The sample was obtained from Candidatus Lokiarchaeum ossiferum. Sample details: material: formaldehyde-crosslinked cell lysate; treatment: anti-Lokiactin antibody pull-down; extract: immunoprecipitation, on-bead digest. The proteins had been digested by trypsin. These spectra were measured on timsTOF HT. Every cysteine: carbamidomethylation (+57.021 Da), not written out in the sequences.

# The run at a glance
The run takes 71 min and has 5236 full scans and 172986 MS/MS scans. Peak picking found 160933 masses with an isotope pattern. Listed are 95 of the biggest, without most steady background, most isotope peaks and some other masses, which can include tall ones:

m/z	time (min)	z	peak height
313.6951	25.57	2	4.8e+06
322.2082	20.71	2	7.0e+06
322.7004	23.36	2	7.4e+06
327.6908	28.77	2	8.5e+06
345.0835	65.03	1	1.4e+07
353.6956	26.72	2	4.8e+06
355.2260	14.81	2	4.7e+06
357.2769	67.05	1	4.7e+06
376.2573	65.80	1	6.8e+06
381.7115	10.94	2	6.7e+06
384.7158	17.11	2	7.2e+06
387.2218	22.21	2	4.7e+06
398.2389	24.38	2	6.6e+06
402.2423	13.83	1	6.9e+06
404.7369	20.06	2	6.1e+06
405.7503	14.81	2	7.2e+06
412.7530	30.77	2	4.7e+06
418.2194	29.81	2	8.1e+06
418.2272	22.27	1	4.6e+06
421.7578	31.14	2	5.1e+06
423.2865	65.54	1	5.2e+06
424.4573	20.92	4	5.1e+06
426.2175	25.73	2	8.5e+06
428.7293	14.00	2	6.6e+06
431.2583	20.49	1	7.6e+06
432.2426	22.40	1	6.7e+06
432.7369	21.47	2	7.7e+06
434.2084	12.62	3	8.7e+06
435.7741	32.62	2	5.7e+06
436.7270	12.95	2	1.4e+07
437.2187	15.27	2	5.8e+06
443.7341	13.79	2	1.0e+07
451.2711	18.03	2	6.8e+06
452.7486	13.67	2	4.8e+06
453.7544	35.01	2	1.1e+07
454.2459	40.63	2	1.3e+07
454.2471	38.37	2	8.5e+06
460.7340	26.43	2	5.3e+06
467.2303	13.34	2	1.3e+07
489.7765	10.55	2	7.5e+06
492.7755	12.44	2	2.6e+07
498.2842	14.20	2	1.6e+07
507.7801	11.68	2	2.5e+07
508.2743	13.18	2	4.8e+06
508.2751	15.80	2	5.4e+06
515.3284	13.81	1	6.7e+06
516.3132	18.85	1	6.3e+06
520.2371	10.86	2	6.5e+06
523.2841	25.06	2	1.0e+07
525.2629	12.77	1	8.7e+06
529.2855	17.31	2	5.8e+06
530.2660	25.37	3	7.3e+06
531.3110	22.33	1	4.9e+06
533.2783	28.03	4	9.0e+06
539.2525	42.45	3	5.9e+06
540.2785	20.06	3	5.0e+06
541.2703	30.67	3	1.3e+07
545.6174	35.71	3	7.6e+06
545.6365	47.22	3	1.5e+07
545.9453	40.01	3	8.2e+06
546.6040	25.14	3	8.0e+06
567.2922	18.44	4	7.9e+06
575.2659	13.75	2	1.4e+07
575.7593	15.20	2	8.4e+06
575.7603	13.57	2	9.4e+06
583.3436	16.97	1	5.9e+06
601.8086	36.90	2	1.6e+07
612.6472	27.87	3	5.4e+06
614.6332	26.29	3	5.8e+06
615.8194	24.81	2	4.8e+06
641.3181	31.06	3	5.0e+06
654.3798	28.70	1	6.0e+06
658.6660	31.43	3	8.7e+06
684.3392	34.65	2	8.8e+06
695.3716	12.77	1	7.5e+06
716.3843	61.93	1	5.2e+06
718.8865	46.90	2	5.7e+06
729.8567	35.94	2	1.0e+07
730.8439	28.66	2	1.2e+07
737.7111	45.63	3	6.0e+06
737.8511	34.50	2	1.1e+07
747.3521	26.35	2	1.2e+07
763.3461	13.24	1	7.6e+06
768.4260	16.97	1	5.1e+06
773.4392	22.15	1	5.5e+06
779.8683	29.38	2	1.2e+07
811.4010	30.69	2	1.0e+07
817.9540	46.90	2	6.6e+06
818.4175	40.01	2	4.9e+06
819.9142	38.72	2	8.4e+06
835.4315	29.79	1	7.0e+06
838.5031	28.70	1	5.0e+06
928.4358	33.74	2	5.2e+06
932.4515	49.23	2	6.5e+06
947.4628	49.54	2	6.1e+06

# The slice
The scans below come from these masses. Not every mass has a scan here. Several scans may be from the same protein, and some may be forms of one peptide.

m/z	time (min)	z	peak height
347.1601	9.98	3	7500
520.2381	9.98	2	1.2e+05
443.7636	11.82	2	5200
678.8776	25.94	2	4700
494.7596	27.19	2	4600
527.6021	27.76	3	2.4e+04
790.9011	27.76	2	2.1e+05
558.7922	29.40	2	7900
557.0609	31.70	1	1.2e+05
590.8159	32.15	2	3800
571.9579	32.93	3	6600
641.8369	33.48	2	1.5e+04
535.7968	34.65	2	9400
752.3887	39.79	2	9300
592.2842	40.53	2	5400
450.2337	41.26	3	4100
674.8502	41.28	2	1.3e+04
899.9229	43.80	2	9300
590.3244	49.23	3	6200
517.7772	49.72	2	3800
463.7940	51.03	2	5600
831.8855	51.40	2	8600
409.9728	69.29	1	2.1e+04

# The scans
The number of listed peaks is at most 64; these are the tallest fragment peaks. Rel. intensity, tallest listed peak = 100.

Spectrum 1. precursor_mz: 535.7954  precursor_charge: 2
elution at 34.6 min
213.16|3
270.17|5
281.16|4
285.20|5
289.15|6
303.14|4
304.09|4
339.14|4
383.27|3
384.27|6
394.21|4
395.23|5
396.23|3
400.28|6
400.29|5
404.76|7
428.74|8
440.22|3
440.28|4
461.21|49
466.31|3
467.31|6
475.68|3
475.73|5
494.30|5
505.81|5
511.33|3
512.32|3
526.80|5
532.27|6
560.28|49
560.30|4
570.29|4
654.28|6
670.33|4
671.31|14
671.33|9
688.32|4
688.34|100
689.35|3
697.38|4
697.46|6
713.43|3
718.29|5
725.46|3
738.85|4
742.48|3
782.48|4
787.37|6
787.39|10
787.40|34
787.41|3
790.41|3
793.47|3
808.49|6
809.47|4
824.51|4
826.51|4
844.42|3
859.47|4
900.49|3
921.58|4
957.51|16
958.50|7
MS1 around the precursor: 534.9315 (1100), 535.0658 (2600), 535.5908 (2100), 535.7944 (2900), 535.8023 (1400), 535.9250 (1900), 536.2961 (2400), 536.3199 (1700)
Rank 1: LGLVQVGDNR, probability 0.90
From: Ferredoxin-type protein NapF (NEF87_004056, A0ABY6HW74)
Ions assigned:
- 383.27: b4
- 394.21: y7++
- 440.28: internal LVQV
- 461.21: y4
- 494.30: b5-NH3
- 511.33: b5
- 526.80: parent-H2O++
- 560.28: y5
- 670.33: y6-H2O
- 671.31: y6-NH3
- 688.34: y6
- 787.40: y7
- 900.49: y8
- 957.51: y9

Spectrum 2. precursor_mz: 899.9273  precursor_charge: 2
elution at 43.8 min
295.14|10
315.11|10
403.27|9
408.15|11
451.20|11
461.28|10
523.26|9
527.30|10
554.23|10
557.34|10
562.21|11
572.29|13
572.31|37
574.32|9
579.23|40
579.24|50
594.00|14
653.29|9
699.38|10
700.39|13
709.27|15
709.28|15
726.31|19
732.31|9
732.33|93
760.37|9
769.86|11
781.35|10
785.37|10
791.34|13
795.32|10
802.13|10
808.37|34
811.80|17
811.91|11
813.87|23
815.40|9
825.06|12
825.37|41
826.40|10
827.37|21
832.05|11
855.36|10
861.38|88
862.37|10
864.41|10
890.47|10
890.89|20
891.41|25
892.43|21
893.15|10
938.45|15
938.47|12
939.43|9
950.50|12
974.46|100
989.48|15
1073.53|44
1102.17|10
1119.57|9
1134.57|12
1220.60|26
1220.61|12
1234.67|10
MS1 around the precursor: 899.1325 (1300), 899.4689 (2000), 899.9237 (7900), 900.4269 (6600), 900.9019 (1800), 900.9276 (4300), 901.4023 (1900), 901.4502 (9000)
Rank 1: ATYNEFVIECPNVDK, probability 0.99
From: Glycine dehydrogenase (Decarboxylating) subunit 1 (NEF87_002432, A0ABY6HUW3)
Ions assigned:
- 554.23: internal YNEF
- 562.21: b5-NH3
- 572.31: y5
- 579.24: b5
- 709.28: b6-NH3
- 726.31: b6
- 732.33: y6
- 813.87: y13++
- 825.37: b7
- 861.38: y7
- 864.41: y14++
- 891.41: parent-NH3++
- 938.47: b8
- 974.46: y8
- 1073.53: y9
- 1220.60: y10

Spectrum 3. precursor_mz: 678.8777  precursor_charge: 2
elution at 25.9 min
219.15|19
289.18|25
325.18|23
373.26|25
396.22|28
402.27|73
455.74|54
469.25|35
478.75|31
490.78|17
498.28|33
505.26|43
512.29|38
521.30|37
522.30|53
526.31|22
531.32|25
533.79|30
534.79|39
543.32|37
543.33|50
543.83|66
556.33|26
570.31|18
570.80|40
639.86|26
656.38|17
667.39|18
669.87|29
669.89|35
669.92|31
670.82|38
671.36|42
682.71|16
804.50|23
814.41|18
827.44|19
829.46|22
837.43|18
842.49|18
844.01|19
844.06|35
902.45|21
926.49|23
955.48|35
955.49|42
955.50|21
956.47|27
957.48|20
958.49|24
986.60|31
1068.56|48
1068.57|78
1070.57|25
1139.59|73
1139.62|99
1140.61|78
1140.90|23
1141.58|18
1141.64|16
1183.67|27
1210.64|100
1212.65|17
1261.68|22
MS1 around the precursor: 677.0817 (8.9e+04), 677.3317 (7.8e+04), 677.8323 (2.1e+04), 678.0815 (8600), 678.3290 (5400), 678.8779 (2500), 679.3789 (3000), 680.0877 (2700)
Rank 1: AAESRPITEIAAK, probability 0.99
From: formate--tetrahydrofolate ligase (NEF87_001147, A0ABY6HPN8)
Ions assigned:
- 289.18: y3
- 402.27: y4
- 469.25: b9-H2O++
- 531.32: y5
- 534.79: b10++
- 543.32: y10++
- 570.31: b11++
- 669.87: parent-H2O++
- 842.49: y8
- 955.49: b9
- 1068.57: b10
- 1139.59: b11
- 1140.61: b11 isotope
- 1210.64: b12

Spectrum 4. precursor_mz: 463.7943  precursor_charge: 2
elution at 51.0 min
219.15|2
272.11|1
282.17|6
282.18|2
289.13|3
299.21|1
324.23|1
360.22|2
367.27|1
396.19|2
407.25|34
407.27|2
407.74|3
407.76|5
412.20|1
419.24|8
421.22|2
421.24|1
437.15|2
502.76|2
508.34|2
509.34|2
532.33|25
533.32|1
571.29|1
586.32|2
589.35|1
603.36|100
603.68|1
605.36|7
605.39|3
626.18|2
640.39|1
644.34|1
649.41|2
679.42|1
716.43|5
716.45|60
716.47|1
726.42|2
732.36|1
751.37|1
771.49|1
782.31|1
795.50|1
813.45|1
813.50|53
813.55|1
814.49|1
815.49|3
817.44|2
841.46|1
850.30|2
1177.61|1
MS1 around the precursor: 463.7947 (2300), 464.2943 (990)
Rank 1: IPIAILMR, probability 0.99
From: DNA-directed RNA polymerase subunit beta (NEF87_002137, A0ABY6HSL7)
Ions assigned:
- 282.18: internal PIA
- 289.13: y2-NH3
- 324.23: b3
- 407.25: y7++
- 419.24: y3
- 508.34: b5
- 532.33: y4
- 603.36: y5
- 716.45: y6
- 813.50: y7

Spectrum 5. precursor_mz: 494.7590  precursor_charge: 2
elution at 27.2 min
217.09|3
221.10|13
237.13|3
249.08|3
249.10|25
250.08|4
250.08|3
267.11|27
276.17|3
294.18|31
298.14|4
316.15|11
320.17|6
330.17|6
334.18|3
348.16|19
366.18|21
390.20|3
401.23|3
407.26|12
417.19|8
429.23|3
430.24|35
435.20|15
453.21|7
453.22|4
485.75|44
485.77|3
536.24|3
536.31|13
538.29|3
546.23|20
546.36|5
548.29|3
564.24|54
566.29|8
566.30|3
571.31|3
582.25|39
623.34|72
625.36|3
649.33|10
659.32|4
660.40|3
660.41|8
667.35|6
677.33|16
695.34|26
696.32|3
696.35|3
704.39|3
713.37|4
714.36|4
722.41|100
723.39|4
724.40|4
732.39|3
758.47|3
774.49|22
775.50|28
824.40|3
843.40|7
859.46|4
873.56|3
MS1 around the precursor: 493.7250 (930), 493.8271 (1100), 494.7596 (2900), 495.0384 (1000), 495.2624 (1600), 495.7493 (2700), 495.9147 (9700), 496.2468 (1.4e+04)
Rank 1: DISHEIFK, probability 0.80
From: GTP-binding protein (NEF87_004498, A0ABY6HXV4), if the peptide is right
Ions assigned:
- 276.17: y2-H2O
- 294.18: y2
- 298.14: b3-H2O
- 316.15: b3
- 390.20: internal EIF
- 407.26: y3
- 435.20: b4-H2O
- 453.21: b4
- 485.75: parent-H2O++
- 536.31: y4
- 564.24: b5-H2O
- 582.25: b5
- 677.33: b6-H2O
- 695.34: b6
- 824.40: b7-H2O

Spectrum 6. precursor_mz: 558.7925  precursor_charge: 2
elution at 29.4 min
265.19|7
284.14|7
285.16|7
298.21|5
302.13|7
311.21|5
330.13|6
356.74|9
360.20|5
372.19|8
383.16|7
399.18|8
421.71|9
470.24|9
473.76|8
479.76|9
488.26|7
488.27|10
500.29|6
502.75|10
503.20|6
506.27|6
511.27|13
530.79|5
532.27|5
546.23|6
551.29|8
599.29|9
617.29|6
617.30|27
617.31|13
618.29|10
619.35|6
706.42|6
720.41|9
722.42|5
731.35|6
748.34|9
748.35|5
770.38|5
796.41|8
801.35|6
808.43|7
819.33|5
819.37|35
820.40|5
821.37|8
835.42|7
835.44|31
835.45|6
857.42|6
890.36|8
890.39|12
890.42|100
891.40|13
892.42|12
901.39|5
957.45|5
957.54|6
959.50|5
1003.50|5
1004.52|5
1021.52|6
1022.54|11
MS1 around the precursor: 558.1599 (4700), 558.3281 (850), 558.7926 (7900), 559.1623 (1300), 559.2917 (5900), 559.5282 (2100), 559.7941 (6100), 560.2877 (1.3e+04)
Rank 1: LLAAMEQNAR, probability 0.99
From: HTH asnC-type domain-containing protein (NEF87_003973, A0ABY6HWF8)
Ions assigned:
- 360.20: y3
- 470.24: y4-H2O
- 488.26: y4
- 500.29: b5
- 599.29: y5-H2O
- 617.30: y5
- 748.34: y6
- 819.37: y7
- 890.42: y8
- 1003.50: y9

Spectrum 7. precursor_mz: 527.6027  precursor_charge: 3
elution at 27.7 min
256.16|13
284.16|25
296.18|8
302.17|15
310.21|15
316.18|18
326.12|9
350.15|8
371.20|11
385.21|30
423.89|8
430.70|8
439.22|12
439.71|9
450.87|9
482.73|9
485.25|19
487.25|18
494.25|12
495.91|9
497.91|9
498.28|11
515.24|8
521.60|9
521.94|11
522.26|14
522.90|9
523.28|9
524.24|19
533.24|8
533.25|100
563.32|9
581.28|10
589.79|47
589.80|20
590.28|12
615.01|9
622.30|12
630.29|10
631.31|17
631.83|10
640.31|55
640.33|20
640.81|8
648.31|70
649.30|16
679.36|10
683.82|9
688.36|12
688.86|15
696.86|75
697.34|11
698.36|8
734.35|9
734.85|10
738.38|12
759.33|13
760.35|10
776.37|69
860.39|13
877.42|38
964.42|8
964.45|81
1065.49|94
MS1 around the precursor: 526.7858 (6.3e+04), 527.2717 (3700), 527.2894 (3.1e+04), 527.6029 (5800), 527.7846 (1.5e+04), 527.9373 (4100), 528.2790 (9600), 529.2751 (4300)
Rank 1: STLTLTSTQYNSHK, probability 0.99
Ions assigned:
- 284.16: b3-H2O
- 302.17: b3
- 371.20: y3
- 385.21: b4-H2O
- 430.70: y7-NH3++
- 482.73: y8++
- 485.25: y4
- 521.60: parent-H2O+++
- 533.25: y9++
- 581.28: y10-NH3++
- 589.79: y10++
- 631.31: y11-H2O++
- 640.31: y11++
- 648.31: y5
- 688.36: y12-NH3++
- 688.86: y12-NH3++ isotope
- 696.86: y12++
- 738.38: y13-H2O++
- 776.37: y6
- 860.39: y7-NH3
- 877.42: y7
- 964.45: y8
- 1065.49: y9

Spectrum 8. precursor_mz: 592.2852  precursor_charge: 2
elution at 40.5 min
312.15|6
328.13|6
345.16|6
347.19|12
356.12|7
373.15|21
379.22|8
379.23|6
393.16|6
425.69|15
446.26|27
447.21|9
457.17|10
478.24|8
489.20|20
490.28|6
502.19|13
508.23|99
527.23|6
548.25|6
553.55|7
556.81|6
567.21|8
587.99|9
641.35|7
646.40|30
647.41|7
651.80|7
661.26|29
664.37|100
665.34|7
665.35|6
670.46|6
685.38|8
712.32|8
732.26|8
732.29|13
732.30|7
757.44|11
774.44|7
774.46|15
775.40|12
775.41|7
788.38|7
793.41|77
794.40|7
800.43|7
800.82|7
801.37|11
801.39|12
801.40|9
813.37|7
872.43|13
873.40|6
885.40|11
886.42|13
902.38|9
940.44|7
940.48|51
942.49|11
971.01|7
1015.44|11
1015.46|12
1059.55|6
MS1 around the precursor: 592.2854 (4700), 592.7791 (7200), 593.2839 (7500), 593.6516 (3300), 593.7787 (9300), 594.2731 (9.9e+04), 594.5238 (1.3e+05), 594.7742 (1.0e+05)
Rank 1: ENFEAFVAEK, probability 0.99
From: Dinitrogenase iron-molybdenum cofactor biosynthesis domain-containing protein (NEF87_001804, A0ABY6HPS6)
Ions assigned:
- 347.19: y3
- 373.15: b3-H2O
- 446.26: y4
- 502.19: b4-H2O
- 664.37: y6
- 775.40: y7-H2O
- 793.41: y7
- 940.48: y8

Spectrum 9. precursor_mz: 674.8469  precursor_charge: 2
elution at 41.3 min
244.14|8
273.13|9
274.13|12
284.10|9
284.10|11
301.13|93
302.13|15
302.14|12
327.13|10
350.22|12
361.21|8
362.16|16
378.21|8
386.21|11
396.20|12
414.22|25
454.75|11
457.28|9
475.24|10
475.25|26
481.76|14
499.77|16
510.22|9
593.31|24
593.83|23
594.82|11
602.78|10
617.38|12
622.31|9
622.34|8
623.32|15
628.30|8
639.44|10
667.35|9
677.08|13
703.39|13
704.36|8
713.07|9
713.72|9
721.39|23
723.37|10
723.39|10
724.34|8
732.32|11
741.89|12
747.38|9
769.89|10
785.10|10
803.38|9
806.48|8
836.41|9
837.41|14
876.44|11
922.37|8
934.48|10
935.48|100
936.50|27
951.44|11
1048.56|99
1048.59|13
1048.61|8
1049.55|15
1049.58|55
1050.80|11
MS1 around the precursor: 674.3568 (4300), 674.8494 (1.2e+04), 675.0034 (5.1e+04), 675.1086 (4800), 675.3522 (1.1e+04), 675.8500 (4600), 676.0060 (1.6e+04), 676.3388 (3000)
Rank 1: YHIVDVFAQEK, probability 0.99
From: PhzF family phenazine biosynthesis protein (NEF87_003860, A0ABY6HVL9)
Ions assigned:
- 301.13: b2
- 350.22: internal HIV
- 386.21: y3-H2O
- 396.20: b3-H2O
- 414.22: b3
- 475.25: y4
- 593.31: y10++
- 622.31: y5
- 628.30: b5
- 703.39: y6-H2O
- 704.36: y6-NH3
- 721.39: y6
- 836.41: y7
- 935.48: y8
- 1048.56: y9

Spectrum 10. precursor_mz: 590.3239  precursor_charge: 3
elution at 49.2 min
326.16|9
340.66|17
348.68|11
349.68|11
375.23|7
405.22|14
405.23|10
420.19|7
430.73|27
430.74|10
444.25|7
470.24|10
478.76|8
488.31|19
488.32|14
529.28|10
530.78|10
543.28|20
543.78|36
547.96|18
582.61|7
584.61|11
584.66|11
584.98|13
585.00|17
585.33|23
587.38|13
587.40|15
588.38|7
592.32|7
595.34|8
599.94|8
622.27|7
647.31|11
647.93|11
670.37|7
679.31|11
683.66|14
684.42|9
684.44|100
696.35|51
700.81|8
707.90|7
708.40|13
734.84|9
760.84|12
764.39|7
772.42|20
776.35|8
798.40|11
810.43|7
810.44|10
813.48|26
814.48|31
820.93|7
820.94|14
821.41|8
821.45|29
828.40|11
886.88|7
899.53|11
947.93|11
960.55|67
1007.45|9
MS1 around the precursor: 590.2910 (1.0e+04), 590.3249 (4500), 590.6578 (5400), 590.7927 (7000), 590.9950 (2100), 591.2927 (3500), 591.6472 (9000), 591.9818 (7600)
Rank 1: KPEFGHIFEPVLLSR, probability 0.99
From: PhzF family phenazine biosynthesis protein (NEF87_003860, A0ABY6HVL9)
Ions assigned:
- 348.68: b6++
- 405.22: b7++
- 470.24: b8-NH3++
- 478.76: b8++
- 488.32: y4
- 543.28: b9++
- 584.66: parent-NH3+++
- 585.00: parent-NH3+++ isotope
- 585.33: parent-NH3+++ 2nd isotope
- 587.38: y5
- 679.31: b6-NH3
- 684.44: y6
- 696.35: b6
- 707.90: y12++
- 772.42: y13++
- 813.48: y7
- 820.94: y14++
- 960.55: y8

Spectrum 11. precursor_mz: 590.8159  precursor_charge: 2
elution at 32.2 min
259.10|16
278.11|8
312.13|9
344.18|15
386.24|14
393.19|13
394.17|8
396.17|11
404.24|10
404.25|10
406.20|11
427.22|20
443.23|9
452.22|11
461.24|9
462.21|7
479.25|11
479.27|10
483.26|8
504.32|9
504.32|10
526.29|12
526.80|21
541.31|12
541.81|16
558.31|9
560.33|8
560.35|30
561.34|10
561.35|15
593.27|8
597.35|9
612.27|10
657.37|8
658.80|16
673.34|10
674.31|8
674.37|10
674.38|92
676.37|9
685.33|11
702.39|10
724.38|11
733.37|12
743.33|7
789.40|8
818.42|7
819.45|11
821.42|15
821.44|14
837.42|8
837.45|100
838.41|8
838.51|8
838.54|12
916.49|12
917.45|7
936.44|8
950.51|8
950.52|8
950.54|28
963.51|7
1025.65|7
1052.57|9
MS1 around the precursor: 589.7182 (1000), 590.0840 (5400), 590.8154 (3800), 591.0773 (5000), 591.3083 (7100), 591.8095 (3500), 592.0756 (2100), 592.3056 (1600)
Rank 1: ETLYNGVTGVK, probability 0.99
From: DNA-directed RNA polymerase subunit beta (NEF87_002137, A0ABY6HSL7)
Ions assigned:
- 344.18: b3
- 386.24: y4-H2O
- 404.25: y4
- 526.29: y10++
- 560.35: y6
- 657.37: y7-NH3
- 674.38: y7
- 819.45: y8-H2O
- 837.45: y8
- 917.45: b9-H2O
- 950.54: y9

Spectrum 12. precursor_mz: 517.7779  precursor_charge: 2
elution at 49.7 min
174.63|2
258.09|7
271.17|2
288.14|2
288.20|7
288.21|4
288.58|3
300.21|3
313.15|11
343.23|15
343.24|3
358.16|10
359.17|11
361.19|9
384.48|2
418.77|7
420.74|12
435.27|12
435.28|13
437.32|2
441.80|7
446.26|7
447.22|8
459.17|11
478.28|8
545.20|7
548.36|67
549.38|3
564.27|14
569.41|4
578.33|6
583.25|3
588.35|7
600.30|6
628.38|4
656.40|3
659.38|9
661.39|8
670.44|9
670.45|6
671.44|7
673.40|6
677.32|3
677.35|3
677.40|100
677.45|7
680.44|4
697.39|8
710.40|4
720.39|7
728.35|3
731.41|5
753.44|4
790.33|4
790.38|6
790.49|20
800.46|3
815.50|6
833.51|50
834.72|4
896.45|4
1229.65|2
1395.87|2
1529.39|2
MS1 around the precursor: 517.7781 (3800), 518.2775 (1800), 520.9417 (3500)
Rank 1: EDIELFLR, probability 0.99
From: Glycine dehydrogenase (Decarboxylating) subunit 1 (NEF87_002432, A0ABY6HUW3)
Ions assigned:
- 271.17: y2-NH3
- 288.20: y2
- 358.16: b3
- 435.27: y3
- 548.36: y4
- 659.38: y5-H2O
- 677.40: y5
- 790.49: y6

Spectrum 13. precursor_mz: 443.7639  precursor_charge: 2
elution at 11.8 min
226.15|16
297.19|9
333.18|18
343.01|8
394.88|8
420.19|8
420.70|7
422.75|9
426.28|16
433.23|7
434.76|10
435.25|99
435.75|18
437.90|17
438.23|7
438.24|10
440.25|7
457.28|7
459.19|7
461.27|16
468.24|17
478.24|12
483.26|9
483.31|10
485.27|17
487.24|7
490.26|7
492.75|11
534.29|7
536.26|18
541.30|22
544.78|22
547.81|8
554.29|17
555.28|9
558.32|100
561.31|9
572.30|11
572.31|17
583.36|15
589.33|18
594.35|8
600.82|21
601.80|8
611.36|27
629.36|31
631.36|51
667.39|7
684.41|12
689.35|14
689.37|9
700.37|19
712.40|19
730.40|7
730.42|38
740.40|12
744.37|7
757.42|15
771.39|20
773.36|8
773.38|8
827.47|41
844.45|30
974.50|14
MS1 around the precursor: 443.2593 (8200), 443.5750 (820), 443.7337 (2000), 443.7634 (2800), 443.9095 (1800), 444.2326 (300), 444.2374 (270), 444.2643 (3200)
Rank 1: RVAVGQTR, probability 0.98
From: DNA-directed RNA polymerase subunit beta (NEF87_002137, A0ABY6HSL7)
Ions assigned:
- 426.28: b4
- 434.76: parent-H2O++
- 435.25: parent-NH3++
- 483.31: b5
- 583.36: a6
- 594.35: b6-NH3
- 611.36: b6
- 631.36: y6
- 712.40: b7
- 730.42: y7

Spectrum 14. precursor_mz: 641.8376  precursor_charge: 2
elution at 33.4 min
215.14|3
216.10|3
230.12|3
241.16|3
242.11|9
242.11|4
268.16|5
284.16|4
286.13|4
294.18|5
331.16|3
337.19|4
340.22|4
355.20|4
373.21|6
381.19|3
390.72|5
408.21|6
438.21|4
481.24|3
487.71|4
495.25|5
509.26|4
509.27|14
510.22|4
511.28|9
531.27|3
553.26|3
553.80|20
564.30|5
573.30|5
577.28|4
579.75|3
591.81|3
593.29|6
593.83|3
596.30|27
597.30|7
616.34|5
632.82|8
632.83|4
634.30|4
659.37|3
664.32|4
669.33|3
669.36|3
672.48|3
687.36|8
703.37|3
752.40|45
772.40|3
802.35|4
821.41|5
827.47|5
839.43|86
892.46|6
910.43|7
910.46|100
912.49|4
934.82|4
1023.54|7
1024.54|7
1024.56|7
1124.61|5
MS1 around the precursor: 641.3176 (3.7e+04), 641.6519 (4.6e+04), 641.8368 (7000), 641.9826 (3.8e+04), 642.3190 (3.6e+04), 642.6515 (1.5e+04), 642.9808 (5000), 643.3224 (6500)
Rank 1: ASTLASGVSSQFK, probability 0.75
Ions assigned:
- 216.10: internal SQ
- 242.11: b3-H2O
- 294.18: y2
- 355.20: b4-H2O
- 373.21: b4
- 509.27: y4
- 531.27: b6
- 553.80: y11-H2O++
- 596.30: y5
- 632.83: parent-H2O++
- 669.36: b8-H2O
- 687.36: b8
- 752.40: y7
- 821.41: y8-H2O
- 839.43: y8
- 892.46: y9-H2O
- 910.46: y9
- 1023.54: y10
- 1024.54: y10 isotope
- 1124.61: y11

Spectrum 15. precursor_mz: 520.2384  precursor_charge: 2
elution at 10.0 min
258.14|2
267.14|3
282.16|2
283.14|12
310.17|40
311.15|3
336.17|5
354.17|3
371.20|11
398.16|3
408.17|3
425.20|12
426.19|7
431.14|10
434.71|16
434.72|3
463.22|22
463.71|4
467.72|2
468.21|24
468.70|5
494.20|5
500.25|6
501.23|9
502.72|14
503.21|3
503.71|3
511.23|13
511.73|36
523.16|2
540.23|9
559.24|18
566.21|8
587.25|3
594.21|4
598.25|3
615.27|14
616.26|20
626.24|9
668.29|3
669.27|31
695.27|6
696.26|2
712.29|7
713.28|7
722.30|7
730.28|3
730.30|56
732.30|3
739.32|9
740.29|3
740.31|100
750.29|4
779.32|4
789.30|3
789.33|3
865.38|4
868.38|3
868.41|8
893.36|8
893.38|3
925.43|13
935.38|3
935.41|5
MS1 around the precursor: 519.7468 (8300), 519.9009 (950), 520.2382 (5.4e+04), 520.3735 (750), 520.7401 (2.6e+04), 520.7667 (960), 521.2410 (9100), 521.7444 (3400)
Rank 1: NGKAYSEDR, probability 0.85
From: Uncharacterized protein (NEF87_005057, A0ABY6I2J6)
Ions assigned:
- 282.16: b3-H2O
- 283.14: b3-NH3
- 311.15: b6++
- 354.17: b4-NH3
- 371.20: b4
- 426.19: y7-NH3++
- 434.71: y7++
- 463.22: y8++
- 511.23: parent-H2O++
- 511.73: parent-NH3++
- 669.27: y5
- 722.30: y6-H2O
- 740.31: y6
- 868.41: y7
- 925.43: y8

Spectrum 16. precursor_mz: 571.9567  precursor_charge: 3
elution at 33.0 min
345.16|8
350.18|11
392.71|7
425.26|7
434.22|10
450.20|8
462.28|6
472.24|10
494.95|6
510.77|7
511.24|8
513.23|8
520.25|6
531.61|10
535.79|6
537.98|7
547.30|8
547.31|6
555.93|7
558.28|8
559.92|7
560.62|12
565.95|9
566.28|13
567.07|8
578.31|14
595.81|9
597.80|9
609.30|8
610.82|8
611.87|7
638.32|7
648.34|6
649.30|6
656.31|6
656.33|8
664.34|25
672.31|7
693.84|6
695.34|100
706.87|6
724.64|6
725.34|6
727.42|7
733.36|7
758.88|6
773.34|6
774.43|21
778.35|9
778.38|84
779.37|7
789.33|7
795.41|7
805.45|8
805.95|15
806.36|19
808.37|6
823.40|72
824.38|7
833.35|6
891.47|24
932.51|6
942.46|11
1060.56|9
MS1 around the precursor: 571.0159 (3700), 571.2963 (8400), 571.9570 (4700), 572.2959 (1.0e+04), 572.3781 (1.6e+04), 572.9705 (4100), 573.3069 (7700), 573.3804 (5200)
Rank 1: RLGYSSNIQSNFEAK, probability 0.90
From: Ferredoxin-type protein NapF (NEF87_004056, A0ABY6HW74)
Ions assigned:
- 565.95: parent-H2O+++
- 566.28: parent-NH3+++
- 664.34: b6
- 695.34: y6
- 778.38: b7
- 806.36: y7-NH3
- 823.40: y7
- 891.47: b8

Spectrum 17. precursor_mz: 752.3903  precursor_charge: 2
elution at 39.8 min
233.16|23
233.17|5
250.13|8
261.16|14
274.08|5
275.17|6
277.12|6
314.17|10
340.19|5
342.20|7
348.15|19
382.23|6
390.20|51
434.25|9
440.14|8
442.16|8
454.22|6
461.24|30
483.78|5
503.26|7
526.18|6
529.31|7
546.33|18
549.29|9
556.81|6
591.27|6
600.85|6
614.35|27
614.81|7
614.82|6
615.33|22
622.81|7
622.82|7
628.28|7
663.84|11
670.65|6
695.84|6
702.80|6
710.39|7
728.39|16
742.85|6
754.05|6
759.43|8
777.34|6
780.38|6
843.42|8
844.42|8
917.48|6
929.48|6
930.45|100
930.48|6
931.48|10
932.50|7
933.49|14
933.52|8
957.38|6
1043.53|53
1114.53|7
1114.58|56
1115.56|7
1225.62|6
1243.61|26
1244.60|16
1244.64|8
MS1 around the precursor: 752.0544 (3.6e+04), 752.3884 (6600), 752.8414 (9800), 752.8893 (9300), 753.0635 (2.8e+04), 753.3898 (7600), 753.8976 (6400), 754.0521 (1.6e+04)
Rank 1: IFEAISDNPEIQK, probability 0.99
From: DNA-directed RNA polymerase subunit beta (NEF87_002137, A0ABY6HSL7)
Ions assigned:
- 233.17: a2
- 261.16: b2
- 275.17: y2
- 277.12: internal FE
- 314.17: internal EAI
- 348.15: internal FEA
- 390.20: b3
- 454.22: internal NPEI
- 461.24: b4
- 614.35: y5
- 695.84: y12++
- 710.39: y6-H2O
- 728.39: y6
- 843.42: y7
- 930.45: y8
- 1043.53: y9
- 1114.58: y10
- 1243.61: y11

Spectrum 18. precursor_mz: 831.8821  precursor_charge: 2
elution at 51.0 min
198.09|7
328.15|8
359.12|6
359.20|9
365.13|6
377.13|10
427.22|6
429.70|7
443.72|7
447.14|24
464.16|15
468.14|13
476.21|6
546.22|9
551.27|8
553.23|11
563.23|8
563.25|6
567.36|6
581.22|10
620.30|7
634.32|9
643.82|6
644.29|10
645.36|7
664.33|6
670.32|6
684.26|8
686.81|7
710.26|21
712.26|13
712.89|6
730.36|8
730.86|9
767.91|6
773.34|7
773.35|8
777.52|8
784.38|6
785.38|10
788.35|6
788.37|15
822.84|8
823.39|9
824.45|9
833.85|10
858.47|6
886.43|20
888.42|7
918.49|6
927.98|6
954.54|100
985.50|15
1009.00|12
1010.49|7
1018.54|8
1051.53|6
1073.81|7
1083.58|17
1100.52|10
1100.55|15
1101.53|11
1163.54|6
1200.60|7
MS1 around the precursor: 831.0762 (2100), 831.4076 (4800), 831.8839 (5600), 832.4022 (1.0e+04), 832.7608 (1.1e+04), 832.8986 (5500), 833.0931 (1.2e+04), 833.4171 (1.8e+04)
Rank 1: TPEVTCVVVDVSQDD, probability 0.99
Ions assigned:
- 328.15: b3
- 359.12: y3-H2O
- 377.13: y3
- 427.22: b4
- 447.14: y4-NH3
- 464.16: y4
- 563.23: y5
- 886.43: b8
- 985.50: b9
- 1100.52: b10
- 1101.53: b10 isotope

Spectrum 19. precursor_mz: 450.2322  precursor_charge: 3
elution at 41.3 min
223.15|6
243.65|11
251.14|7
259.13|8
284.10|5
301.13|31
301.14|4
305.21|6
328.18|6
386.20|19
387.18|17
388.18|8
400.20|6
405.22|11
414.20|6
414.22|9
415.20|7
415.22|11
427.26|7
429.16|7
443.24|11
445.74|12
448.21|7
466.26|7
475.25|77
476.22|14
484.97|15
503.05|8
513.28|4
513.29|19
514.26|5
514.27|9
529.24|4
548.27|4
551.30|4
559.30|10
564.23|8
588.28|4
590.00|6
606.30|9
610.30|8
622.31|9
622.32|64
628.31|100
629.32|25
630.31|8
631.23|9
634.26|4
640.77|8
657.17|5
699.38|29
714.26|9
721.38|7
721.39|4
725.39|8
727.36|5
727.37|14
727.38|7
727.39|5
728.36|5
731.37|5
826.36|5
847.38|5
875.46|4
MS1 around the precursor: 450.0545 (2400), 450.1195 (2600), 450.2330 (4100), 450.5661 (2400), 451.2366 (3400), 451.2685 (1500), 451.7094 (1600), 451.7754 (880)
Same neutral mass as scan 9, at another charge and at about the same time. The peaks in common include that scan's b2, b3, b5, y4, y5 and y6.
Rank 1: YHIVDVFAQEK, probability 0.99
From: PhzF family phenazine biosynthesis protein (NEF87_003860, A0ABY6HVL9)
Ions assigned:
- 259.13: y2-NH3
- 301.13: b2
- 386.20: y3-H2O
- 387.18: y3-NH3
- 414.22: b3
- 475.25: y4
- 476.22: internal FAQE
- 513.28: b4
- 610.30: b5-H2O
- 622.32: y5
- 628.31: b5
- 699.38: a6
- 721.39: y6
- 727.38: b6

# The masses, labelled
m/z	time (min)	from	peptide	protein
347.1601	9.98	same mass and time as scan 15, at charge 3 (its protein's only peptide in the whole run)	NGKAYSEDR	Uncharacterized protein (A0ABY6I2J6) (rests on one peptide)
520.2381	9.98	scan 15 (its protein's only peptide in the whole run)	NGKAYSEDR	Uncharacterized protein (A0ABY6I2J6) (rests on one peptide)
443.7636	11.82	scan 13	RVAVGQTR	DNA-directed RNA polymerase subunit beta (A0ABY6HSL7)
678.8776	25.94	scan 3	AAESRPITEIAAK	formate--tetrahydrofolate ligase (A0ABY6HPN8)
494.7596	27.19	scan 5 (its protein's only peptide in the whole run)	DISHEIFK (uncertain)	GTP-binding protein (A0ABY6HXV4), if the peptide is right (rests on one peptide)
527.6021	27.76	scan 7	STLTLTSTQYNSHK	-
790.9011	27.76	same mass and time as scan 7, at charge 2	STLTLTSTQYNSHK	-
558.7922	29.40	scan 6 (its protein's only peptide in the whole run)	LLAAMEQNAR	HTH asnC-type domain-containing protein (A0ABY6HWF8) (rests on one peptide)
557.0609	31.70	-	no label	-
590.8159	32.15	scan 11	ETLYNGVTGVK	DNA-directed RNA polymerase subunit beta (A0ABY6HSL7)
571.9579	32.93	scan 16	RLGYSSNIQSNFEAK	Ferredoxin-type protein NapF (A0ABY6HW74)
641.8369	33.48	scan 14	ASTLASGVSSQFK (uncertain)	-
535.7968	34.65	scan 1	LGLVQVGDNR	Ferredoxin-type protein NapF (A0ABY6HW74)
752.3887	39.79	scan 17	IFEAISDNPEIQK	DNA-directed RNA polymerase subunit beta (A0ABY6HSL7)
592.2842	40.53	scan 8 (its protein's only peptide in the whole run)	ENFEAFVAEK	Dinitrogenase iron-molybdenum cofactor biosynthesis domain-containing protein (A0ABY6HPS6) (rests on one peptide)
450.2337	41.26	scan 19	YHIVDVFAQEK	PhzF family phenazine biosynthesis protein (A0ABY6HVL9)
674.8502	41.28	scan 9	YHIVDVFAQEK	PhzF family phenazine biosynthesis protein (A0ABY6HVL9)
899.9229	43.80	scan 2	ATYNEFVIECPNVDK	Glycine dehydrogenase (Decarboxylating) subunit 1 (A0ABY6HUW3)
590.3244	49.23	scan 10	KPEFGHIFEPVLLSR	PhzF family phenazine biosynthesis protein (A0ABY6HVL9)
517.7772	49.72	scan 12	EDIELFLR	Glycine dehydrogenase (Decarboxylating) subunit 1 (A0ABY6HUW3)
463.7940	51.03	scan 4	IPIAILMR	DNA-directed RNA polymerase subunit beta (A0ABY6HSL7)
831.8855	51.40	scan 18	TPEVTCVVVDVSQDD	-
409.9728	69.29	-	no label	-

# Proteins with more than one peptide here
- Scans 1 and 16: 2 peptides of Ferredoxin-type protein NapF (NEF87_004056, A0ABY6HW74). These scans cover residues 236-245 and 268-282 of its 443 residues.
- Scans 2 and 12: 2 peptides of Glycine dehydrogenase (Decarboxylating) subunit 1 (NEF87_002432, A0ABY6HUW3). These scans cover residues 372-386 and 424-431 of its 438 residues.
- Scans 4, 11, 13 and 17: 4 peptides of DNA-directed RNA polymerase subunit beta (NEF87_002137, A0ABY6HSL7). These scans cover residues 236-243, 253-265, 297-304 and 979-989 of its 1130 residues.
- Scans 9, 10 and 19: 2 peptides of PhzF family phenazine biosynthesis protein (NEF87_003860, A0ABY6HVL9). These scans cover residues 9-19 and 139-153 of its 307 residues.